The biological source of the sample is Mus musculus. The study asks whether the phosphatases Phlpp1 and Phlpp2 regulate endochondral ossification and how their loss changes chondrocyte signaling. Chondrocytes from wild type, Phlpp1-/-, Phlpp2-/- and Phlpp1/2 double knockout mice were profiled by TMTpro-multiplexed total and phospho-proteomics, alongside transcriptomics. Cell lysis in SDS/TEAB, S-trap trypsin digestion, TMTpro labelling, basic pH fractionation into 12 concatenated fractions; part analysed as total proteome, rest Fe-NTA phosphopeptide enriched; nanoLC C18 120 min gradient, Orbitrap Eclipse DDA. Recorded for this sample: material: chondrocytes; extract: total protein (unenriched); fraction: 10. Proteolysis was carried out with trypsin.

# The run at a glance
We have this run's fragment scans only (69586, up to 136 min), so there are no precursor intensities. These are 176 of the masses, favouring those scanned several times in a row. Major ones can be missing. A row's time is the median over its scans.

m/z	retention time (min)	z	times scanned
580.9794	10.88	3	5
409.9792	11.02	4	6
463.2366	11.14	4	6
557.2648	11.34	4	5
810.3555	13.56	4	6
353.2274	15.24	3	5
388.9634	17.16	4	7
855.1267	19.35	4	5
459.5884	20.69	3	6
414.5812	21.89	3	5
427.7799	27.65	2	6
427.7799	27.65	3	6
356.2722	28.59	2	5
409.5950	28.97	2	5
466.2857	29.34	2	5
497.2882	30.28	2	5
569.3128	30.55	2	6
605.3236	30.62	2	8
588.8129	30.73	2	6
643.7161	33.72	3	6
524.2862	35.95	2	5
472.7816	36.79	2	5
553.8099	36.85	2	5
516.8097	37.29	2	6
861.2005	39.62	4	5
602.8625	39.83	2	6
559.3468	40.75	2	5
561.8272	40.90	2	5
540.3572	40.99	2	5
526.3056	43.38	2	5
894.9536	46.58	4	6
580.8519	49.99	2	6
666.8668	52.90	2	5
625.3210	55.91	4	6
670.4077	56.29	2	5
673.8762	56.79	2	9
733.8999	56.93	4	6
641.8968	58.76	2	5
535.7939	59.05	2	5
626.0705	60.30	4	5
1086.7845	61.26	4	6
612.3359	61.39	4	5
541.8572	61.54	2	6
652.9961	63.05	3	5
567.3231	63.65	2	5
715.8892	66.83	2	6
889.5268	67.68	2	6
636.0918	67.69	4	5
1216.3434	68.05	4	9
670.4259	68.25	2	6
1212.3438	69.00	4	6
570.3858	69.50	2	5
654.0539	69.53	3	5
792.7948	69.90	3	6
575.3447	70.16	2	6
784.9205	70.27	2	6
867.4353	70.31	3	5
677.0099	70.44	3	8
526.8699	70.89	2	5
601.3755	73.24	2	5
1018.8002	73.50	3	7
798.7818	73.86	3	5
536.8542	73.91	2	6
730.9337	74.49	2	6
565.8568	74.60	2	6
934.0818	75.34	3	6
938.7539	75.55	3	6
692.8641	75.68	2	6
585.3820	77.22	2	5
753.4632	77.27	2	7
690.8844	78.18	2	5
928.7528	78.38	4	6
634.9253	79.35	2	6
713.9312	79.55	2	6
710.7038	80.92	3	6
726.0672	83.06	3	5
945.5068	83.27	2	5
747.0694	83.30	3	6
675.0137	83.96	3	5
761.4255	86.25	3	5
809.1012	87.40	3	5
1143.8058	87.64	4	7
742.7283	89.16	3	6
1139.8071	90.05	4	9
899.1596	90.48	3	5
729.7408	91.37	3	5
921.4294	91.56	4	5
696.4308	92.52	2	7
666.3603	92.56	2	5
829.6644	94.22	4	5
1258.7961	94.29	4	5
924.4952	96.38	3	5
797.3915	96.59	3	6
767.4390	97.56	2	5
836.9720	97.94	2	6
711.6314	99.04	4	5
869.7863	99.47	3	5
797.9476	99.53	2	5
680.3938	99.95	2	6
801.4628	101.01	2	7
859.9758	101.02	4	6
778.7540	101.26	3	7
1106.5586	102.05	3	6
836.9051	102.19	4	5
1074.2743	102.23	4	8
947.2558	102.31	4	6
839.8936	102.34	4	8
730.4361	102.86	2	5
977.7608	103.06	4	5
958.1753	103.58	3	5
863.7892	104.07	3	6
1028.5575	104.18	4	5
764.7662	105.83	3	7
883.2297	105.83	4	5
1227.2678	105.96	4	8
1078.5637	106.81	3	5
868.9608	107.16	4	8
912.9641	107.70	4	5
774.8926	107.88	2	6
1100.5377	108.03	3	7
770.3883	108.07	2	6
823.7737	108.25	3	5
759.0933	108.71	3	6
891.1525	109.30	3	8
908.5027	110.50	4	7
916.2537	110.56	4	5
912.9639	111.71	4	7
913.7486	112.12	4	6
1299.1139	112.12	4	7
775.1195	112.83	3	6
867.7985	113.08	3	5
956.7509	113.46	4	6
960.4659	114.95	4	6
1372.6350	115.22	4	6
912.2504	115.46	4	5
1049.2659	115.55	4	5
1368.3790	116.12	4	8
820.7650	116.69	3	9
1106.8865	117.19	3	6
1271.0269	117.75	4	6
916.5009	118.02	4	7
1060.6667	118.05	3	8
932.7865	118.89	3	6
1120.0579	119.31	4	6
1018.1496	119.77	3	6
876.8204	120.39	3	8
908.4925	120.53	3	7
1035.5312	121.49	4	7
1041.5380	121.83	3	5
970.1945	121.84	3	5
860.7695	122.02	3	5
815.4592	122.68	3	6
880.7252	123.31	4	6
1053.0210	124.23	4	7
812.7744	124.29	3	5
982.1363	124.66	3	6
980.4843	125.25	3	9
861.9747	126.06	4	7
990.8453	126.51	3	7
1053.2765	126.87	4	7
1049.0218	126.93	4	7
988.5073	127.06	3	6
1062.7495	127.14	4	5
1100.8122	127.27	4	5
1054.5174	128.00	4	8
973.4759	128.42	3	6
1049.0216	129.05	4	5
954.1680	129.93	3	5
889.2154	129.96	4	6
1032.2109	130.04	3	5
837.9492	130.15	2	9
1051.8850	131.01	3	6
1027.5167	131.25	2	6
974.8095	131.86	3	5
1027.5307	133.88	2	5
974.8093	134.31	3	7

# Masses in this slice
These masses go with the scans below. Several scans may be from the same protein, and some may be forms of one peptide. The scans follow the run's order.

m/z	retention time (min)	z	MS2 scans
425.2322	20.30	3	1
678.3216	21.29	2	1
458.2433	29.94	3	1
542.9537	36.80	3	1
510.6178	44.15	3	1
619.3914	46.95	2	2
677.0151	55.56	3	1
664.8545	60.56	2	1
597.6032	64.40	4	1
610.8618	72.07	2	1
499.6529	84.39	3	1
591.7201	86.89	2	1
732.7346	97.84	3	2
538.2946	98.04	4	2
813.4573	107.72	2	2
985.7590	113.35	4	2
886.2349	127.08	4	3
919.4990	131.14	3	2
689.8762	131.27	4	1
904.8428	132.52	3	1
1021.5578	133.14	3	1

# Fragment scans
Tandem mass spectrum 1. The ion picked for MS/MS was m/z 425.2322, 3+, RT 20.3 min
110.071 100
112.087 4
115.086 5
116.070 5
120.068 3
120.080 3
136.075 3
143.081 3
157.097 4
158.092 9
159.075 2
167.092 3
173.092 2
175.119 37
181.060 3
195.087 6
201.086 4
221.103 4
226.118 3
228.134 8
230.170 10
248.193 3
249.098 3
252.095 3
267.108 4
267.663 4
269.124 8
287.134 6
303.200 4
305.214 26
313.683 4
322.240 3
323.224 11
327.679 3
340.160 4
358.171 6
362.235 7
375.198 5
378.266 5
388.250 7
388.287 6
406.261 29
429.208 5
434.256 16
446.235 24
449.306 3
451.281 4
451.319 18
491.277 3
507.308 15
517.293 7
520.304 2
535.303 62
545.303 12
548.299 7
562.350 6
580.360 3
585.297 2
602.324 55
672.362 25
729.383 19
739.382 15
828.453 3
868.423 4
Top candidate: [+304.2071]-TEHGVAAER
Reliability: high, 99%
Source protein: Acyl-coenzyme A thioesterase 11 (Acot11, Q8VHQ9)
Identified fragments:
| m/z | ion |
|---|---|
| 110.07 | Imm-H |
| 535.30 | b2 |
| 602.32 | y6 |
| 175.12 | y1 |
| 406.26 | b1 |
| 305.21 | cleaved tag |
| 672.36 | b3 |
| 446.24 | y4 |
| 729.38 | b4 |
| 507.31 | a2 |
| 739.38 | y7 |
| 545.30 | y5 |
| 158.09 | y1-NH3 |
| 228.13 | int GVA |
| 517.29 | b2-H2O |
| 195.09 | int HG |
| 287.13 | y2-NH3 |
| 358.17 | y3-NH3 |
| 378.27 | a1 |
| 115.09 | int AA-CO |
| 375.20 | y3 |
| 429.21 | y4-NH3 |
| 157.10 | int GV |
| 201.09 | int AE |
| 267.11 | int EH |
| 112.09 | Imm-R-NH3 |
| 868.42 | y8 |
| 143.08 | int AA |
| 249.10 | int EH-H2O |
| 327.68 | b3-H2O++ |
| 828.45 | b5 |
| 167.09 | int HG-CO |
| 585.30 | y6-NH3 |
| 173.09 | int AE-CO |

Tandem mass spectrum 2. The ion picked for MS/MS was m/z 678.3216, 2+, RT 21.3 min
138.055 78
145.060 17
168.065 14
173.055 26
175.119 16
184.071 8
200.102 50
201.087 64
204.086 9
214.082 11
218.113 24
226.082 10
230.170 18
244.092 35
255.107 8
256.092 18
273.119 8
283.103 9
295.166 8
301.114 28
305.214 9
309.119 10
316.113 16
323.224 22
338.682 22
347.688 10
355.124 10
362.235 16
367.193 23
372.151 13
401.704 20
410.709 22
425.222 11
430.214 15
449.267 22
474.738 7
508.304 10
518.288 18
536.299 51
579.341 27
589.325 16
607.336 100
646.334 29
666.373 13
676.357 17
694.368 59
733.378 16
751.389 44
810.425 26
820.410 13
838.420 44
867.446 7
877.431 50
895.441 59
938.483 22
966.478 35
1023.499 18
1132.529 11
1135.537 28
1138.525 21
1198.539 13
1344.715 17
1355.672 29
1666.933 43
Top candidate: [+304.2071]-GSSASGSGAGDQA
Reliability: high, 99%
Source protein: Actin-related protein 5 (Actr5, A0A0A0MQ89)
Identified fragments:
| m/z | ion |
|---|---|
| 607.34 | b4 |
| 201.09 | y2-NH3 |
| 694.37 | b5 |
| 895.44 | b8 |
| 536.30 | b3 |
| 200.10 | y2-H2O |
| 877.43 | b8-H2O |
| 751.39 | b6 |
| 838.42 | b7 |
| 244.09 | int DQ |
| 966.48 | b9 |
| 301.11 | int GDQ |
| 579.34 | a4 |
| 173.06 | int GD |
| 810.43 | a7 |
| 218.11 | y2 |
| 938.48 | a9 |
| 449.27 | b2 |
| 1138.53 | b11 |
| 1023.50 | b10 |
| 518.29 | b3-H2O |
| 145.06 | int SG |
| 676.36 | b5-H2O |
| 362.24 | b1 |
| 589.33 | b4-H2O |
| 316.11 | y3-NH3 |
| 733.38 | b6-H2O |
| 666.37 | a5 |
| 372.15 | y4-H2O |
| 820.41 | b7-H2O |
| 508.30 | a3 |
| 305.21 | cleaved tag |
| 273.12 | int GSGA |
| 867.45 | a8 |

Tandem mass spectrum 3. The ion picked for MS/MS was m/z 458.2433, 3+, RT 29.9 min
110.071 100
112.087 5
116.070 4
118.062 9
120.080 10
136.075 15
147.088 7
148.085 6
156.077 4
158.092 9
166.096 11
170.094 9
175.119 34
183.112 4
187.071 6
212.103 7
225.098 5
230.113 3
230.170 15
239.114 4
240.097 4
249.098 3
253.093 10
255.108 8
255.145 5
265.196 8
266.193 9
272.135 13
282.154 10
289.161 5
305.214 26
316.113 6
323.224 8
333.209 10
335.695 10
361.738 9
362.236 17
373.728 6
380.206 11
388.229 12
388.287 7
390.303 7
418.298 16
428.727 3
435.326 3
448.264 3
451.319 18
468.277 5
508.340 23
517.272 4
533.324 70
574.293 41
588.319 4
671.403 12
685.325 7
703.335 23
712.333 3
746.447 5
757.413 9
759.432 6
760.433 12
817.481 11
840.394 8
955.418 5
Top candidate: [+304.2071]-IN[+0.9840]HEGEVNR
Reliability: high, 99%
Source protein: Histone-binding protein RBBP7 (Rbbp7, Q60973) (or a close relative)
Identified fragments:
| m/z | ion |
|---|---|
| 110.07 | Imm-H |
| 533.32 | b2 |
| 574.29 | y5 |
| 175.12 | y1 |
| 305.21 | cleaved tag |
| 703.34 | y6 |
| 418.30 | b1 |
| 272.14 | y2-NH3 |
| 388.23 | y3 |
| 253.09 | int N[+0.9840]H |
| 335.70 | b3++ |
| 158.09 | y1-NH3 |
| 840.39 | y7 |
| 390.30 | a1 |
| 685.33 | y6-H2O |
| 316.11 | int EGE |
| 187.07 | int EG |
| 225.10 | int N[+0.9840]H-CO |
| 289.16 | y2 |
| 112.09 | Imm-R-NH3 |
| 955.42 | y8 |
| 517.27 | y4 |
| 428.73 | b5++ |

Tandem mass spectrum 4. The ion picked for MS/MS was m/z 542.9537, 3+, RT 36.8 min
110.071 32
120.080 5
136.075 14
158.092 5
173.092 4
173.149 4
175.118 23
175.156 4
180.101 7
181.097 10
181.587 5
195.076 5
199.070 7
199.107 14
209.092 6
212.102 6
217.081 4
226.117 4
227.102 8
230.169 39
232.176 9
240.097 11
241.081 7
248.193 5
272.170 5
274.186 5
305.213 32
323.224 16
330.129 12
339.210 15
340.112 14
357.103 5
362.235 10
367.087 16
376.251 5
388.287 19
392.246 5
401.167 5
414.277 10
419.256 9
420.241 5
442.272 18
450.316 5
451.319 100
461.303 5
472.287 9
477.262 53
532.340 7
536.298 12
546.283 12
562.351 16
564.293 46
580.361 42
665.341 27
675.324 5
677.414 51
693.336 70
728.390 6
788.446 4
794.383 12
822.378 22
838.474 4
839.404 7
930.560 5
Top candidate: [+304.2071]-GDSEEQPEK[+304.2071]
Reliability: high, 99%
Source protein: AT-rich interactive domain-containing protein 1B (Arid1b, E9Q4N7)
Identified fragments:
| m/z | ion |
|---|---|
| 451.32 | y1 |
| 693.34 | b4 |
| 477.26 | b2 |
| 677.41 | y3 |
| 564.29 | b3 |
| 580.36 | y2 |
| 305.21 | cleaved tag |
| 665.34 | a4 |
| 822.38 | b5 |
| 562.35 | y2-H2O |
| 339.21 | y3++ |
| 199.11 | int PE-CO |
| 546.28 | b3-H2O |
| 794.38 | a5 |
| 536.30 | a3 |
| 362.24 | b1 |
| 227.10 | int PE |
| 199.07 | int SE-H2O |
| 209.09 | int PE-H2O |
| 675.32 | b4-H2O |
| 217.08 | int SE |
| 226.12 | int QP |
| 788.45 | y4-NH3 |

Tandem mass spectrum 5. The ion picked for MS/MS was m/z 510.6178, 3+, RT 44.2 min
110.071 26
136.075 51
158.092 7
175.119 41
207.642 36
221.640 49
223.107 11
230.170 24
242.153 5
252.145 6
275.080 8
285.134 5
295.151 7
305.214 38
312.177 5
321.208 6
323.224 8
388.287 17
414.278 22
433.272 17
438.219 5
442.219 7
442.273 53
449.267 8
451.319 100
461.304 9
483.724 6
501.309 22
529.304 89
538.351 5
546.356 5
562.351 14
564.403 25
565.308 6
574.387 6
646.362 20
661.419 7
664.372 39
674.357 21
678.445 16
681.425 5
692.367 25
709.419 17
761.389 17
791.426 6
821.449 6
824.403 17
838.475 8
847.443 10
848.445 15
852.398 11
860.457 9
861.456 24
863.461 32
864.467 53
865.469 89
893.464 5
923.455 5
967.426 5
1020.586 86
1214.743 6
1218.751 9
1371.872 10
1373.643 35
Top candidate: [+304.2071]-HSYC[+57.0215]NLK[+304.2071]
Reliability: high, 99%
Source protein: MARVEL domain-containing protein 1 (Marveld1, Q7TQJ1)
Identified fragments:
| m/z | ion |
|---|---|
| 451.32 | y1 |
| 529.30 | b2 |
| 442.27 | b1 |
| 136.08 | Imm-Y |
| 221.64 | b1++ |
| 664.37 | a3 |
| 305.21 | cleaved tag |
| 110.07 | Imm-H |
| 692.37 | b3 |
| 564.40 | y2 |
| 501.31 | a2 |
| 414.28 | a1 |
| 674.36 | b3-H2O |
| 824.40 | a4 |
| 678.45 | y3 |
| 852.40 | b4 |
| 275.08 | int C[+57.0215]N |
| 838.48 | y4 |
| 661.42 | y3-NH3 |
| 821.45 | y4-NH3 |
| 483.72 | b5++ |

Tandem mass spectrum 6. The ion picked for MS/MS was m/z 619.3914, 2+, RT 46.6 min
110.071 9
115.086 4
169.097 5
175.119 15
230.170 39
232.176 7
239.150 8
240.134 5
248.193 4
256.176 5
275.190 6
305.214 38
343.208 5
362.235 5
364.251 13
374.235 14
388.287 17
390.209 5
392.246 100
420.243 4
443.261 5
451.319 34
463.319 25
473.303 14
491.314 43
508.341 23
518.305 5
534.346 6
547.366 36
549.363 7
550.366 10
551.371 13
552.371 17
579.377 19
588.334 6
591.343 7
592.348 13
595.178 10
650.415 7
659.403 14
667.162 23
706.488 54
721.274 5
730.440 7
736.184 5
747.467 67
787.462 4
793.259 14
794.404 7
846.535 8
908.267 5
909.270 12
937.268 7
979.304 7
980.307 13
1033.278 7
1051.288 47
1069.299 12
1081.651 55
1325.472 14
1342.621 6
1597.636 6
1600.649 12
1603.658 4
Top candidate: [+304.2071]-SVPAAGK[+304.2071]
Reliability: high, 99%
Source protein: Treacle protein (Tcof1, O08784)
Identified fragments:
| m/z | ion |
|---|---|
| 392.25 | b1 |
| 747.47 | y5 |
| 491.31 | b2 |
| 305.21 | cleaved tag |
| 451.32 | y1 |
| 463.32 | a2 |
| 508.34 | y2 |
| 579.38 | y3 |
| 374.24 | y5++ |
| 473.30 | b2-H2O |
| 659.40 | b4 |
| 364.25 | a1 |
| 846.54 | y6 |
| 650.42 | y4 |
| 730.44 | b5 |
| 240.13 | int PAA |
| 787.46 | b6 |

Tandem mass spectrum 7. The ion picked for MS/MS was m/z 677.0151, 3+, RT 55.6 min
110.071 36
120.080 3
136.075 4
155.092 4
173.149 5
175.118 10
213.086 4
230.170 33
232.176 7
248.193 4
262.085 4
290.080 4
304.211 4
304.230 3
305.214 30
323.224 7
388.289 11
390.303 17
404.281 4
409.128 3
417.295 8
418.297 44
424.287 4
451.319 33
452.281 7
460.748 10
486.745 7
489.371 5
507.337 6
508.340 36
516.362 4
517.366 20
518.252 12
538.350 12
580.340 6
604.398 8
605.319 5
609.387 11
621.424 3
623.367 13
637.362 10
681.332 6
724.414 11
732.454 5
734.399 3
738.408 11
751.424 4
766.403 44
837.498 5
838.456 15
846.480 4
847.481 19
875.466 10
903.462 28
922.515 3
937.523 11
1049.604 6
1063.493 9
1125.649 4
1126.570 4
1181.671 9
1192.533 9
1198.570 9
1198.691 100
Top candidate: [+304.2071]-FQGEHC[+57.0215]EIDASK[+304.2071]
Reliability: high, 99%
Source protein: Urokinase-type plasminogen activator (Plau, P06869)
Identified fragments:
| m/z | ion |
|---|---|
| 766.40 | b4 |
| 110.07 | Imm-H |
| 451.32 | y1 |
| 305.21 | cleaved tag |
| 903.46 | b5 |
| 538.35 | y2 |
| 724.41 | y4 |
| 738.41 | a4 |
| 609.39 | y3 |
| 875.47 | a5 |
| 637.36 | b3 |
| 1063.49 | b6 |
| 1192.53 | b7 |
| 452.28 | b1 |
| 580.34 | b2 |
| 837.50 | y5 |
| 1126.57 | y7 |
| 424.29 | a1 |
| 120.08 | Imm-F |
Probable co-eluting peptide: [+304.2071]-LVSQDGK[+304.2071], charge 2, m/z 677.91; its peaks: y2 508.34, b2 517.37, b3 604.40, y3 623.37, b4 732.45, y4 751.42, y5 838.46, b5 847.48, y6 937.52

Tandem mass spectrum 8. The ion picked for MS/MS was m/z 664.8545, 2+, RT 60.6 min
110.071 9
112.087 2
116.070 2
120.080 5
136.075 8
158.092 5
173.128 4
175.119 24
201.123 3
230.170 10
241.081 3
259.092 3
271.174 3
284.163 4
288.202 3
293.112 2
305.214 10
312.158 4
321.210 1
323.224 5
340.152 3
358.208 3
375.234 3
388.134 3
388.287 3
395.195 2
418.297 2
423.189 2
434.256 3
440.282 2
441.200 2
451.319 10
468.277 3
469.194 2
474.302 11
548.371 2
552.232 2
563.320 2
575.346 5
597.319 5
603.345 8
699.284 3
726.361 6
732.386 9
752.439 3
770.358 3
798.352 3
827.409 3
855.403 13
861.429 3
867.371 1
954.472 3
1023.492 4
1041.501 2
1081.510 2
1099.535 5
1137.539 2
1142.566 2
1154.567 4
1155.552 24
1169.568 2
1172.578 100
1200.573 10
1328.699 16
Top candidate: [+304.2071]-YEEEVSLR
Reliability: high, 99%
Source protein: Keratin, type II cuticular Hb1 (Krt81, Q9ERE2) (or a close relative), a common contaminant
Identified fragments:
| m/z | ion |
|---|---|
| 175.12 | y1 |
| 1328.70 | parent |
| 855.40 | b4 |
| 474.30 | y4 |
| 305.21 | cleaved tag |
| 732.39 | y6 |
| 603.35 | y5 |
| 136.08 | Imm-Y |
| 726.36 | b3 |
| 158.09 | y1-NH3 |
| 597.32 | b2 |
| 1023.49 | b6-H2O |
| 861.43 | y7 |
| 375.23 | y3 |
| 468.28 | b1 |
| 271.17 | y2-NH3 |
| 288.20 | y2 |
| 954.47 | b5 |
| 358.21 | y3-NH3 |
| 388.13 | int EEE |
| 827.41 | a4 |
| 1041.50 | b6 |
| 440.28 | a1 |
| 112.09 | Imm-R-NH3 |

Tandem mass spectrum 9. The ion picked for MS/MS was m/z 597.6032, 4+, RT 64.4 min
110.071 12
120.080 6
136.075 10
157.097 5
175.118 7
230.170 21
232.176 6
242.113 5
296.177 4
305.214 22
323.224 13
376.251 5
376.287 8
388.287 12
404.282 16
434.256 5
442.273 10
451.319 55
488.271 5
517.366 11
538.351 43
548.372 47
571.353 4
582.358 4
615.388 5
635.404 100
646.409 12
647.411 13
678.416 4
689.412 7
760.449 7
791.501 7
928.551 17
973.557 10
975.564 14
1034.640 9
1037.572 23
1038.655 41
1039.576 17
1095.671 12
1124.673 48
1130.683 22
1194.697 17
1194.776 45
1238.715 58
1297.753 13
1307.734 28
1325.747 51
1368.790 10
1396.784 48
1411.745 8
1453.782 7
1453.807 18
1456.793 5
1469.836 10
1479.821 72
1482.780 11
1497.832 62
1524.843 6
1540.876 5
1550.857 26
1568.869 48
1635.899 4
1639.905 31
Top candidate: [+304.2071]-ATPRPTPVNSATAALPSK[+304.2071]
Reliability: high, 99%
Source protein: Treacle protein (Tcof1, O08784)
Identified fragments:
| m/z | ion |
|---|---|
| 635.40 | y3 |
| 1479.82 | b12-H2O |
| 1497.83 | b12 |
| 1238.72 | b9 |
| 451.32 | y1 |
| 1325.75 | b10 |
| 1396.78 | b11 |
| 1568.87 | b13 |
| 1124.67 | b8 |
| 538.35 | y2 |
| 1639.91 | b14 |
| 1307.73 | b10-H2O |
| 1550.86 | b13-H2O |
| 305.21 | cleaved tag |
| 928.55 | b6 |
| 1297.75 | a10 |
| 1368.79 | a11 |
| 1469.84 | a12 |
| 1540.88 | a13 |
| 376.25 | b1 |

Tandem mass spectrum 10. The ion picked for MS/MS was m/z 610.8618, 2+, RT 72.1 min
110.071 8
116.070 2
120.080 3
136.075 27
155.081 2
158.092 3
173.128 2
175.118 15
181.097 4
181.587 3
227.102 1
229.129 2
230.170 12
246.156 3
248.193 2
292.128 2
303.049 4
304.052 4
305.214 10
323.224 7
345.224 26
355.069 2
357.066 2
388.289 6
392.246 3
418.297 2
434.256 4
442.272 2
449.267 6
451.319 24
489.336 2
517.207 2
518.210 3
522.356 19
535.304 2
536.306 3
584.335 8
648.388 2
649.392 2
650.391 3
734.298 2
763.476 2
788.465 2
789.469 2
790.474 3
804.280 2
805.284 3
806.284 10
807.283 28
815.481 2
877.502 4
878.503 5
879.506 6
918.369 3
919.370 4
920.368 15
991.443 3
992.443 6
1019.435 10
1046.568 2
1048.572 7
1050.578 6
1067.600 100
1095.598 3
Top candidate: [+304.2071]-ETLIDVAR
Reliability: medium, 65%
Source protein: T-complex protein 1 subunit zeta (Cct6a, P80317), if the peptide is right
Identified fragments:
| m/z | ion |
|---|---|
| 345.22 | y3 |
| 175.12 | y1 |
| 305.21 | cleaved tag |
| 434.26 | b1 |
| 158.09 | y1-NH3 |
| 246.16 | y2 |
| 648.39 | b3 |
| 229.13 | y2-NH3 |
| 535.30 | b2 |

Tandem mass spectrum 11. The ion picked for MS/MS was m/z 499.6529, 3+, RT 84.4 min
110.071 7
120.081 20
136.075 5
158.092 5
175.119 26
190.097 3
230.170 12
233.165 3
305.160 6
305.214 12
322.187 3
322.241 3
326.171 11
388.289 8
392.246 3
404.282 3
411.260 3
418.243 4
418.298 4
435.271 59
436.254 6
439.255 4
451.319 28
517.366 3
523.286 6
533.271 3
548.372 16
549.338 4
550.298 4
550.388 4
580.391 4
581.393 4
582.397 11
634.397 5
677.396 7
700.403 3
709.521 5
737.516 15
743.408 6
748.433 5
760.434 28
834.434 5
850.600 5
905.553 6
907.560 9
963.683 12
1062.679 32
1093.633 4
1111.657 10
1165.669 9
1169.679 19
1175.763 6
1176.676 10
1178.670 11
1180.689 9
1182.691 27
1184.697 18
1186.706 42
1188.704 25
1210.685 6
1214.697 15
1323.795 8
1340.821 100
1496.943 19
Top candidate: [+304.2071]-K[+304.2071]PLDLFR
Reliability: high, 99%
Source protein: AT-rich interactive domain-containing protein 1B (Arid1b, E9Q4N7)
Identified fragments:
| m/z | ion |
|---|---|
| 435.27 | y3 |
| 1062.68 | b4 |
| 760.43 | y6 |
| 175.12 | y1 |
| 120.08 | Imm-F |
| 1496.94 | parent |
| 737.52 | b1 |
| 305.21 | cleaved tag |
| 326.17 | int PLD |
| 743.41 | y6-NH3 |
| 305.16 | y2-NH3 |
| 1175.76 | b5 |
| 709.52 | a1 |
| 158.09 | y1-NH3 |
| 439.26 | int PLDL |
| 550.30 | y4 |
| 418.24 | y3-NH3 |
| 533.27 | y4-NH3 |
| 322.19 | y2 |

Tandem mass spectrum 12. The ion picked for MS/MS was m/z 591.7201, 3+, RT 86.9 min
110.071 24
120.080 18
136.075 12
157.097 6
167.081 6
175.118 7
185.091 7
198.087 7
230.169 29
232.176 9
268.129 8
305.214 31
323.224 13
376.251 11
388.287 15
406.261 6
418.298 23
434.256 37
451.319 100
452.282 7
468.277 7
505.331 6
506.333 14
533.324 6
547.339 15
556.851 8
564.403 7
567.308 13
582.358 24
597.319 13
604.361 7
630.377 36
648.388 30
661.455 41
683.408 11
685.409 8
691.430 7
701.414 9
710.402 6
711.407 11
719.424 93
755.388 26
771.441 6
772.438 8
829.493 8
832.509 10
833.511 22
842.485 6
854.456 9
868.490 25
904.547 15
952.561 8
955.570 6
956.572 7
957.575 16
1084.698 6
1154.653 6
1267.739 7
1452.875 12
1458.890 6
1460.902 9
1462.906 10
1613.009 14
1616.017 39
Top candidate: [+304.2071]-FDK[+304.2071]LPIK[+304.2071]
Reliability: fairly high, 95%
Source protein: AT-rich interactive domain-containing protein 1B (Arid1b, E9Q4N7)
Identified fragments:
| m/z | ion |
|---|---|
| 451.32 | y1 |
| 661.46 | y3 |
| 305.21 | cleaved tag |
| 120.08 | Imm-F |
| 567.31 | b2 |
| 556.85 | b4++ |
| 564.40 | y2 |
| 452.28 | b1 |
Probable co-eluting peptide: [+304.2071]-EITALAPSTMK[+304.2071], charge 3, m/z 590.68; its peaks: b2 547.34, y2 582.36, b3 648.39, y3 683.41, b4 719.42, b5 832.51

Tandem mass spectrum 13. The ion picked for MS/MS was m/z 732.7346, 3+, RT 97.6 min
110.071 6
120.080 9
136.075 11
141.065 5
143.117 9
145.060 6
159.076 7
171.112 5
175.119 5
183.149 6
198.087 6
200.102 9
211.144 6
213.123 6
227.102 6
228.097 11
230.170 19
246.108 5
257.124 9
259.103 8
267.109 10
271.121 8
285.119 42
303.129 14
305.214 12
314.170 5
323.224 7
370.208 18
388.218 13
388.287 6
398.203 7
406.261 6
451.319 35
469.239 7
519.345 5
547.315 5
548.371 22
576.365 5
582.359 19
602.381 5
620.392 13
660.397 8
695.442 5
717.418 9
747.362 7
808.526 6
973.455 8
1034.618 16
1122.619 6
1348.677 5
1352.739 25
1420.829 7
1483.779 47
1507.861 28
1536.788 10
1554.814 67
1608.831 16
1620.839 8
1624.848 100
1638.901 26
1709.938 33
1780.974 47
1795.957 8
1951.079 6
Top candidate: SGTGIAAMSVMRPELIMK[+304.2071]
Reliability: high, 99%
Source protein: V-type proton ATPase 16 kDa proteolipid subunit c (Atp6v0c, P63082)
Identified fragments:
| m/z | ion |
|---|---|
| 1780.97 | y13 |
| 285.12 | b4-H2O |
| 451.32 | y1 |
| 1709.94 | y12 |
| 1507.86 | y10 |
| 1638.90 | y11 |
| 582.36 | y2 |
| 1034.62 | y6 |
| 303.13 | b4 |
| 305.21 | cleaved tag |
| 228.10 | b3-H2O |
| 1420.83 | y9 |
| 398.20 | b5-H2O |
| 469.24 | b6-H2O |
| 1951.08 | y15 |
| 145.06 | b2 |
| 808.53 | y4 |
| 246.11 | b3 |
| 695.44 | y3 |

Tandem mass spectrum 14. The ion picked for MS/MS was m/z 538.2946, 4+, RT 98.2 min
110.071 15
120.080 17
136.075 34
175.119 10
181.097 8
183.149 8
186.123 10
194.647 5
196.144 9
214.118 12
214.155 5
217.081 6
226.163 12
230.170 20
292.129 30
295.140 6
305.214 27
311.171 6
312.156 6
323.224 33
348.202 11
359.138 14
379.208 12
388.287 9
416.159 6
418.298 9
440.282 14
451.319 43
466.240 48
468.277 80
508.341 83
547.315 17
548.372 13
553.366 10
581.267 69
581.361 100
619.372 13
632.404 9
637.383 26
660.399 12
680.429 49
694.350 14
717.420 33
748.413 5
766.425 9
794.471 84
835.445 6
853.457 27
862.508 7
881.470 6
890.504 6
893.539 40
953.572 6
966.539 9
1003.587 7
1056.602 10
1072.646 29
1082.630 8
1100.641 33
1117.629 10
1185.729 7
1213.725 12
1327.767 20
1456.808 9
Top candidate: [+304.2071]-PLHISTFINELDSGFR
Reliability: high, 98%
Source protein: Translin (Tsn, Q62348)
Identified fragments:
| m/z | ion |
|---|---|
| 581.27 | y5 |
| 466.24 | y4 |
| 1100.64 | b7 |
| 292.13 | int SGF |
| 1072.65 | a7 |
| 305.21 | cleaved tag |
| 1327.77 | b9 |
| 120.08 | Imm-F |
| 110.07 | Imm-H |
| 694.35 | y6 |
| 379.21 | y3 |
| 1213.73 | b8 |
| 175.12 | y1 |
| 1456.81 | b10 |
| 1082.63 | b7-H2O |
| 1185.73 | a8 |
| 953.57 | b6 |

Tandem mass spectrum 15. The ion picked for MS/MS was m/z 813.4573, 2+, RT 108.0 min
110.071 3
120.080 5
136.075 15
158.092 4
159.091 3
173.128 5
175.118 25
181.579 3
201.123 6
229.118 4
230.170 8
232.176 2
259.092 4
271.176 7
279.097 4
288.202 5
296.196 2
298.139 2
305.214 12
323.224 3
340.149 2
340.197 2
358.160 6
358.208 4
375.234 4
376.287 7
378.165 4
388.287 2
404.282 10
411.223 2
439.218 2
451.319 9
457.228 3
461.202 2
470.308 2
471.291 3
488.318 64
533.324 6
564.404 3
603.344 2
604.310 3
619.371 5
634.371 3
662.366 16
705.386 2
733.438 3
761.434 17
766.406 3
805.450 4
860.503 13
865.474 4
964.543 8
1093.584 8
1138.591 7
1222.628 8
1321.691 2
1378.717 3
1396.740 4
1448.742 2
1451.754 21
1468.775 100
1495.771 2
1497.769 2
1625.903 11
Top candidate: [+304.2071]-VEEVVYDLSIR
Reliability: high, 99%
Source protein: Translin (Tsn, Q62348)
Identified fragments:
| m/z | ion |
|---|---|
| 488.32 | y4 |
| 175.12 | y1 |
| 761.43 | b4 |
| 662.37 | b3 |
| 136.08 | Imm-Y |
| 860.50 | b5 |
| 305.21 | cleaved tag |
| 1625.90 | parent |
| 404.28 | b1 |
| 1222.63 | y10 |
| 1093.58 | y9 |
| 964.54 | y8 |
| 1138.59 | b7 |
| 376.29 | a1 |
| 271.18 | y2-NH3 |
| 201.12 | int LS |
| 533.32 | b2 |
| 358.16 | int EEV |
| 288.20 | y2 |
| 173.13 | int LS-CO |
| 279.10 | int YD |
| 375.23 | y3 |
| 158.09 | y1-NH3 |
| 378.17 | int VYD |
| 259.09 | int EE |
| 865.47 | y7 |
| 229.12 | int EV |
| 358.21 | y3-NH3 |
| 766.41 | y6 |
| 457.23 | int EEVV |
| 471.29 | y4-NH3 |
| 733.44 | a4 |
| 634.37 | a3 |
| 340.15 | int EEV-H2O |
| 603.34 | y5 |
| 470.31 | y4-H2O |

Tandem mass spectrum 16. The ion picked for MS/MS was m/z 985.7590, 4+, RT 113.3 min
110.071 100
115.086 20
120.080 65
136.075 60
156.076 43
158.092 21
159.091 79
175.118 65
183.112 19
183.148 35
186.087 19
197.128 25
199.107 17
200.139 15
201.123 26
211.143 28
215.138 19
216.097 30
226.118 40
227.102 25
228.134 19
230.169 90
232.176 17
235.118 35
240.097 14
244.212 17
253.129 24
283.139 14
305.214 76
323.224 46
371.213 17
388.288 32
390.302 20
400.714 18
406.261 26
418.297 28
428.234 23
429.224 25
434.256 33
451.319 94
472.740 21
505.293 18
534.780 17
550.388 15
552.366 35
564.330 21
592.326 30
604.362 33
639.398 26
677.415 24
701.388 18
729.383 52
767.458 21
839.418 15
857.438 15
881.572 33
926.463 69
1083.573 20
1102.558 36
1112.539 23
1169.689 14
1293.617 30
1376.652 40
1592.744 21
Top candidate: [+304.2071]-EASHAGSWYTASGPQLNAQLEGWLSQVQSTK[+304.2071]
Reliability: fairly high, 90%
Source protein: Protein MEMO1 (Memo1, Q91VH6)
Identified fragments:
| m/z | ion |
|---|---|
| 110.07 | Imm-H |
| 451.32 | y1 |
| 159.09 | Imm-W |
| 305.21 | cleaved tag |
| 926.46 | b7-H2O |
| 136.08 | Imm-Y |
| 729.38 | b4 |
| 226.12 | int PQ |
| 1376.65 | b10-H2O |
| 552.37 | y2 |
| 434.26 | b1 |
| 1293.62 | b9 |
| 592.33 | b3 |
| 216.10 | int SQ |
| 639.40 | y3 |
| 201.12 | int LS |
| 406.26 | a1 |
| 429.22 | b6++ |
| 1112.54 | b8-H2O |
| 564.33 | a3 |
| 158.09 | int NA-CO |
| 472.74 | b7++ |
| 767.46 | y4 |
| 186.09 | int NA |
| 183.11 | int LS-H2O |
| 228.13 | int LN |
| 701.39 | a4 |
| 400.71 | b5++ |
| 505.29 | b2 |
| 857.44 | b6 |
| 200.14 | int LN-CO |
| 283.14 | int GPQ |

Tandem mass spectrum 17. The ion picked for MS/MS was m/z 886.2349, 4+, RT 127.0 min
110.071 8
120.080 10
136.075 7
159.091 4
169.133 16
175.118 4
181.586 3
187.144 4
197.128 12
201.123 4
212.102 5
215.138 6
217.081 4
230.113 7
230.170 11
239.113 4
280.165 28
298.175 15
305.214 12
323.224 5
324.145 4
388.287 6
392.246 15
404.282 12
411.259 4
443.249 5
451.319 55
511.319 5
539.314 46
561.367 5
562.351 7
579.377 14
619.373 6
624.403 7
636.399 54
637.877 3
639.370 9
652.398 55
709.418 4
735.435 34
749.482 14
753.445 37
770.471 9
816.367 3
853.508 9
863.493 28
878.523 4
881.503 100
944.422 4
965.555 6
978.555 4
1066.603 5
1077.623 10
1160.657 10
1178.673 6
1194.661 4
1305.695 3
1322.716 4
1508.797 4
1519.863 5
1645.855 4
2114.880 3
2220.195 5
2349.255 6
Top candidate: [+304.2071]-SFLTQPVTLLDIYTHWQQTSELGQK[+304.2071]
Reliability: high, 99%
Source protein: Treacle protein (Tcof1, O08784)
Identified fragments:
| m/z | ion |
|---|---|
| 881.50 | b5 |
| 451.32 | y1 |
| 652.40 | b3 |
| 636.40 | y3 |
| 539.31 | b2 |
| 753.45 | b4 |
| 735.44 | b4-H2O |
| 863.49 | b5-H2O |
| 280.17 | int PVT-H2O |
| 169.13 | int PV-CO |
| 298.18 | int PVT |
| 392.25 | b1 |
| 749.48 | y4 |
| 579.38 | y2 |
| 197.13 | int PV |
| 305.21 | cleaved tag |
| 120.08 | Imm-F |
| 1160.66 | b8-H2O |
| 1077.62 | b7 |
| 853.51 | a5 |
| 639.37 | int PVTLLD |
| 110.07 | Imm-H |
| 230.11 | int TQ |
| 136.08 | Imm-Y |
| 562.35 | y2-NH3 |
| 624.40 | a3 |
| 1178.67 | b8 |
| 965.56 | y6 |
| 215.14 | int LT |
| 619.37 | y3-NH3 |
| 443.25 | int TLLD |
| 511.32 | a2 |
| 1519.86 | b11 |
| 212.10 | int TQ-H2O |
| 2220.20 | b16 |
| 561.37 | y2-H2O |
| 1066.60 | y7 |
| 324.15 | int HW |
| 201.12 | int VT |
| 1322.72 | y9 |
| 878.52 | y5 |
| 239.11 | int TH |
| 187.14 | int LT-CO |
| 978.56 | b6 |
| 1645.86 | y11 |
| 217.08 | int SE |
| 411.26 | int PVTL |
| 159.09 | Imm-W |
| 1194.66 | y8 |
| 1508.80 | y10 |
| 1305.70 | y9-NH3 |

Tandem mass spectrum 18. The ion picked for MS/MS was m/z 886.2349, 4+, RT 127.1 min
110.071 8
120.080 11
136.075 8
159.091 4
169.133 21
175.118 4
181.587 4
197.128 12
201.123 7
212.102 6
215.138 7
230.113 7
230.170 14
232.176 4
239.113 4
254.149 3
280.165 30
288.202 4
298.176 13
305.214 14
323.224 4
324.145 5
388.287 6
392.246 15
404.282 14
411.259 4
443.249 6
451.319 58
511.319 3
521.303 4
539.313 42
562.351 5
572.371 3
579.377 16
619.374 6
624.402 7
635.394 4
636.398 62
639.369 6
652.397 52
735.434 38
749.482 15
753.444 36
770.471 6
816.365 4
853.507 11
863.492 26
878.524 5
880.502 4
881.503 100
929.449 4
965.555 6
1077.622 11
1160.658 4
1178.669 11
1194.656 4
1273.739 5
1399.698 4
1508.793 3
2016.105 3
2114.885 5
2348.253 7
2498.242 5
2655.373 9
Same precursor as scan 17 and at about the same time. Shared peaks include scan 17's y1, y2, y3, y4, y5, y6, y8 and y10.
Top candidate: [+304.2071]-SFLTQPVTLLDIYTHWQQTSELGQK[+304.2071]
Reliability: high, 99%
Source protein: Treacle protein (Tcof1, O08784)
Identified fragments:
| m/z | ion |
|---|---|
| 881.50 | b5 |
| 636.40 | y3 |
| 451.32 | y1 |
| 652.40 | b3 |
| 539.31 | b2 |
| 735.43 | b4-H2O |
| 753.44 | b4 |
| 280.17 | int PVT-H2O |
| 863.49 | b5-H2O |
| 169.13 | int PV-CO |
| 579.38 | y2 |
| 392.25 | b1 |
| 749.48 | y4 |
| 305.21 | cleaved tag |
| 298.18 | int PVT |
| 197.13 | int PV |
| 853.51 | a5 |
| 1077.62 | b7 |
| 1178.67 | b8 |
| 120.08 | Imm-F |
| 136.08 | Imm-Y |
| 110.07 | Imm-H |
| 2348.25 | b17 |
| 624.40 | a3 |
| 230.11 | int TQ |
| 215.14 | int LT |
| 201.12 | int VT |
| 965.56 | y6 |
| 212.10 | int TQ-H2O |
| 639.37 | int PVTLLD |
| 443.25 | int TLLD |
| 619.37 | y3-NH3 |
| 878.52 | y5 |
| 324.15 | int HW |
| 1273.74 | b9-H2O |
| 562.35 | y2-NH3 |
| 1160.66 | b8-H2O |
| 239.11 | int TH |
| 1194.66 | y8 |
| 411.26 | int PVTL |
| 521.30 | b2-H2O |
| 159.09 | Imm-W |
| 511.32 | a2 |
| 2016.11 | b15-H2O |
| 1508.79 | y10 |

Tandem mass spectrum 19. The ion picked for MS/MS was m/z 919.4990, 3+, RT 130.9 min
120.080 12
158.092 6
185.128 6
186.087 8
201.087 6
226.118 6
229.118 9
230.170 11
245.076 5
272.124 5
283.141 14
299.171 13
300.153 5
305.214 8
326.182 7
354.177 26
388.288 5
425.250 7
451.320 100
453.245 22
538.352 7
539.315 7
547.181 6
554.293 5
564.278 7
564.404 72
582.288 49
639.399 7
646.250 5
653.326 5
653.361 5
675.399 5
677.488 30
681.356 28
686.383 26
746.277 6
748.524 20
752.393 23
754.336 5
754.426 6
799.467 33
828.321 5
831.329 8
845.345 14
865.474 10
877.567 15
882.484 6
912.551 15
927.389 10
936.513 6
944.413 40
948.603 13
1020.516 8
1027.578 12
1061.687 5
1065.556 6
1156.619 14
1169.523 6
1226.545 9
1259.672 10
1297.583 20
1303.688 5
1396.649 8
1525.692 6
Top candidate: NAIDDGC[+57.0215]VVPGAGAVEVALAEALIK[+304.2071]
Reliability: high, 99%
Source protein: T-complex protein 1 subunit zeta (Cct6a, P80317)
Identified fragments:
| m/z | ion |
|---|---|
| 451.32 | y1 |
| 564.40 | y2 |
| 944.41 | b9 |
| 677.49 | y3 |
| 354.18 | int PGAGA |
| 453.25 | int PGAGAV |
| 1297.58 | b14 |
| 748.52 | y4 |
| 877.57 | y5 |
| 845.35 | b8 |
| 283.14 | int PGAG |
| 948.60 | y6 |
| 299.17 | b3 |
| 927.39 | b9-NH3 |
| 1226.55 | b13 |
| 229.12 | int ID |
| 305.21 | cleaved tag |
| 1396.65 | b15 |
| 186.09 | b2 |
| 1169.52 | b12 |
| 1525.69 | b16 |
| 185.13 | int AI |
| 201.09 | int AE |
| 746.28 | b7 |
| 158.09 | a2 |
| 226.12 | int PGA |
| 272.12 | int AEA |
| 1061.69 | y7 |
| 828.32 | b8-NH3 |
| 300.15 | int AID |

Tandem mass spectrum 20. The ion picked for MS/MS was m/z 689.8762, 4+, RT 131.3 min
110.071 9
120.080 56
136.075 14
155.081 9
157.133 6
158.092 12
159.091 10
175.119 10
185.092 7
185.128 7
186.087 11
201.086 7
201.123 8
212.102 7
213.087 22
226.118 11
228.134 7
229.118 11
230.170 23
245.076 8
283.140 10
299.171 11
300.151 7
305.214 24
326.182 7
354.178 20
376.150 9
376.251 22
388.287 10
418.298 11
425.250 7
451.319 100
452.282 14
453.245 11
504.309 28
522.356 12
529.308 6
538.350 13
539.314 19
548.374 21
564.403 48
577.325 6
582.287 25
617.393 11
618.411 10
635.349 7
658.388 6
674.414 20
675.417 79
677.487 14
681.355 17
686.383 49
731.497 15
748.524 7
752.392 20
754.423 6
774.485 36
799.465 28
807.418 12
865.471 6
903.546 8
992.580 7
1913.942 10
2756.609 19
The same neutral mass as scan 19, at another charge and at about the same time. Recurring here: scan 19's b2, b3, y1, y2, y3 and y4.
Top candidate: NAIDDGC[+57.0215]VVPGAGAVEVALAEALIK[+304.2071]
Reliability: fairly high, 90%
Source protein: T-complex protein 1 subunit zeta (Cct6a, P80317)
Identified fragments:
| m/z | ion |
|---|---|
| 451.32 | y1 |
| 564.40 | y2 |
| 305.21 | cleaved tag |
| 731.50 | y4-NH3 |
| 677.49 | y3 |
| 158.09 | a2 |
| 299.17 | b3 |
| 186.09 | b2 |
| 748.52 | y4 |

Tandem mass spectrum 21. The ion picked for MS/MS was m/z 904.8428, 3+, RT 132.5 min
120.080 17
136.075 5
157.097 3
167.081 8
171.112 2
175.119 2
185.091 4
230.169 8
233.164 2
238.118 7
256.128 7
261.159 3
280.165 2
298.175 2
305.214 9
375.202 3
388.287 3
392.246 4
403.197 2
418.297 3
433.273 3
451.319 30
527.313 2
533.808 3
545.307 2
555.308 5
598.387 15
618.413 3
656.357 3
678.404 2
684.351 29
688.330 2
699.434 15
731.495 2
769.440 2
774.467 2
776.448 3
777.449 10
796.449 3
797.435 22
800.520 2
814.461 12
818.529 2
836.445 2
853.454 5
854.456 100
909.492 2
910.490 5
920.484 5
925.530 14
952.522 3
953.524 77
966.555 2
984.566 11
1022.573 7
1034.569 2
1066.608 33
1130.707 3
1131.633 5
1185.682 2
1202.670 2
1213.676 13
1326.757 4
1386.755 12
Top candidate: [+304.2071]-SYELGVLFLPSAFGLDTFK[+304.2071]
Reliability: high, 99%
Source protein: Tyrosyl-DNA phosphodiesterase 1 (Tdp1, Q8BJ37)
Identified fragments:
| m/z | ion |
|---|---|
| 854.46 | b5 |
| 953.52 | b6 |
| 1066.61 | b7 |
| 451.32 | y1 |
| 684.35 | b3 |
| 797.44 | b4 |
| 120.08 | Imm-F |
| 699.43 | y3 |
| 598.39 | y2 |
| 925.53 | a6 |
| 1213.68 | b8 |
| 814.46 | y4 |
| 1386.76 | y10 |
| 984.57 | y6 |
| 305.21 | cleaved tag |
| 167.08 | int PS-H2O |
| 256.13 | int PSA |
| 238.12 | int PSA-H2O |
| 1131.63 | y7 |
| 136.08 | Imm-Y |
| 555.31 | b2 |
| 1326.76 | b9 |
| 185.09 | int PS |
| 392.25 | b1 |
| 656.36 | a3 |
| 261.16 | int LF |
| 157.10 | int GV |
| 796.45 | y4-H2O |
| 836.45 | b5-H2O |
| 1185.68 | a8 |
| 233.16 | int LF-CO |
| 769.44 | a4 |
| 298.18 | int LPS |
| 527.31 | a2 |
| 280.17 | int LPS-H2O |
| 171.11 | int LG |
| 1202.67 | y8 |
| 966.56 | y6-H2O |
| 403.20 | int PSAF |

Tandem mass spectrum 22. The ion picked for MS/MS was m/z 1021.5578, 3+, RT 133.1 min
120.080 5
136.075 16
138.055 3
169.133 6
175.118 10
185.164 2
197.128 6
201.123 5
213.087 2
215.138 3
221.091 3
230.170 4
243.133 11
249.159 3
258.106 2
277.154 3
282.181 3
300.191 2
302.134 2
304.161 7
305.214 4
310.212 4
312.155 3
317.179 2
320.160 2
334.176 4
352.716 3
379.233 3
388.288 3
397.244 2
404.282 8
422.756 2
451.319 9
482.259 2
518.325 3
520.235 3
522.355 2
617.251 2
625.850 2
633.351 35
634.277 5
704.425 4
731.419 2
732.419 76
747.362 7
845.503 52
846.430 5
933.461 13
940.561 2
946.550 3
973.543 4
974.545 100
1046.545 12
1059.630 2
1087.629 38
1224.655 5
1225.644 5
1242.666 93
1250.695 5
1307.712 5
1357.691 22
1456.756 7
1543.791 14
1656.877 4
Top candidate: [+304.2071]-VNDVLELYGVLSVDPVLSVLNSEER
Reliability: high, 99%
Source protein: Mini-chromosome maintenance complex-binding protein (Mcmbp, Q8R3C0)
Identified fragments:
| m/z | ion |
|---|---|
| 974.55 | b6 |
| 1242.67 | y11 |
| 732.42 | b4 |
| 845.50 | b5 |
| 1087.63 | b7 |
| 633.35 | b3 |
| 1357.69 | y12 |
| 136.08 | Imm-Y |
| 1543.79 | y14 |
| 933.46 | y8 |
| 1046.55 | y9 |
| 243.13 | int LE |
| 175.12 | y1 |
| 404.28 | b1 |
| 304.16 | y2 |
| 1456.76 | y13 |
| 747.36 | y6 |
| 197.13 | int PV |
| 169.13 | int PV-CO |
| 1250.70 | b8 |
| 1307.71 | b9 |
| 634.28 | y5 |
| 1225.64 | y11-NH3 |
| 201.12 | int LS |
| 846.43 | y7 |
| 1224.66 | y11-H2O |
| 310.21 | int PVL |
| 305.21 | cleaved tag |
| 334.18 | int LYG |
| 1656.88 | y15 |
| 704.43 | a4 |
| 277.15 | int LY |
| 520.24 | y4 |
| 312.16 | int VDP |
| 249.16 | int LY-CO |
| 215.14 | int LE-CO |
| 221.09 | int YG |
| 946.55 | a6 |
| 282.18 | int VLS-H2O |
| 518.33 | b2 |
| 300.19 | int VLS |
| 213.09 | int DP |
| 617.25 | y5-NH3 |
| 397.24 | int PVLS |
| 302.13 | int SVD |
| 320.16 | int YGV |
| 1059.63 | a7 |

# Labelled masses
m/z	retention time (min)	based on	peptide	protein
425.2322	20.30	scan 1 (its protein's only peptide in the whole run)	[+304.2071]-TEHGVAAER	Acot11 (rests on one peptide)
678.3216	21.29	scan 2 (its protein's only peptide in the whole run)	[+304.2071]-GSSASGSGAGDQA	Actr5 (rests on one peptide)
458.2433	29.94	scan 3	[+304.2071]-IN[+0.9840]HEGEVNR	Rbbp7 (or a close relative)
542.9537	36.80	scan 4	[+304.2071]-GDSEEQPEK[+304.2071]	Arid1b
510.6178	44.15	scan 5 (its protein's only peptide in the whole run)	[+304.2071]-HSYC[+57.0215]NLK[+304.2071]	Marveld1 (rests on one peptide)
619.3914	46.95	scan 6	[+304.2071]-SVPAAGK[+304.2071]	Tcof1
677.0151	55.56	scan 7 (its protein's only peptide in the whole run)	[+304.2071]-FQGEHC[+57.0215]EIDASK[+304.2071]	Plau (rests on one peptide)
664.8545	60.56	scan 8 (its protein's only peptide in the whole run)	[+304.2071]-YEEEVSLR	Krt81 (or a close relative), a contaminant (rests on one peptide)
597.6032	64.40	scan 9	[+304.2071]-ATPRPTPVNSATAALPSK[+304.2071]	Tcof1
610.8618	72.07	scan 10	[+304.2071]-ETLIDVAR (uncertain)	Cct6a, if the peptide is right
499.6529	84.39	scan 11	[+304.2071]-K[+304.2071]PLDLFR	Arid1b
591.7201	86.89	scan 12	[+304.2071]-FDK[+304.2071]LPIK[+304.2071]	Arid1b
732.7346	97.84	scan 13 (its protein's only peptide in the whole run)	SGTGIAAMSVMRPELIMK[+304.2071]	Atp6v0c (rests on one peptide)
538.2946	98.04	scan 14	[+304.2071]-PLHISTFINELDSGFR	Tsn
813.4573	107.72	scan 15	[+304.2071]-VEEVVYDLSIR	Tsn
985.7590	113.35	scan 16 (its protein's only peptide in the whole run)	[+304.2071]-EASHAGSWYTASGPQLNAQLEGWLSQVQSTK[+304.2071]	Memo1 (rests on one peptide)
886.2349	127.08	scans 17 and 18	[+304.2071]-SFLTQPVTLLDIYTHWQQTSELGQK[+304.2071]	Tcof1
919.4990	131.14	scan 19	NAIDDGC[+57.0215]VVPGAGAVEVALAEALIK[+304.2071]	Cct6a
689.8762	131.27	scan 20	NAIDDGC[+57.0215]VVPGAGAVEVALAEALIK[+304.2071]	Cct6a
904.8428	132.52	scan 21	[+304.2071]-SYELGVLFLPSAFGLDTFK[+304.2071]	Tdp1
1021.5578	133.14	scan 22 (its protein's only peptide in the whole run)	[+304.2071]-VNDVLELYGVLSVDPVLSVLNSEER	Mcmbp (rests on one peptide)

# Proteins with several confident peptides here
- Scans 4, 11 and 12: 3 peptides of AT-rich interactive domain-containing protein 1B (Arid1b, E9Q4N7). These scans cover residues 1153-1159, 1841-1847 and 1920-1928 of its 2306 residues.
- Scans 6, 9, 17 and 18: 3 peptides of Treacle protein (Tcof1, O08784). These scans cover residues 38-62, 103-120 and 731-737 of its 1320 residues.
- Scans 14 and 15: 2 peptides of Translin (Tsn, Q62348). These scans cover residues 167-182 and 205-215 of its 228 residues.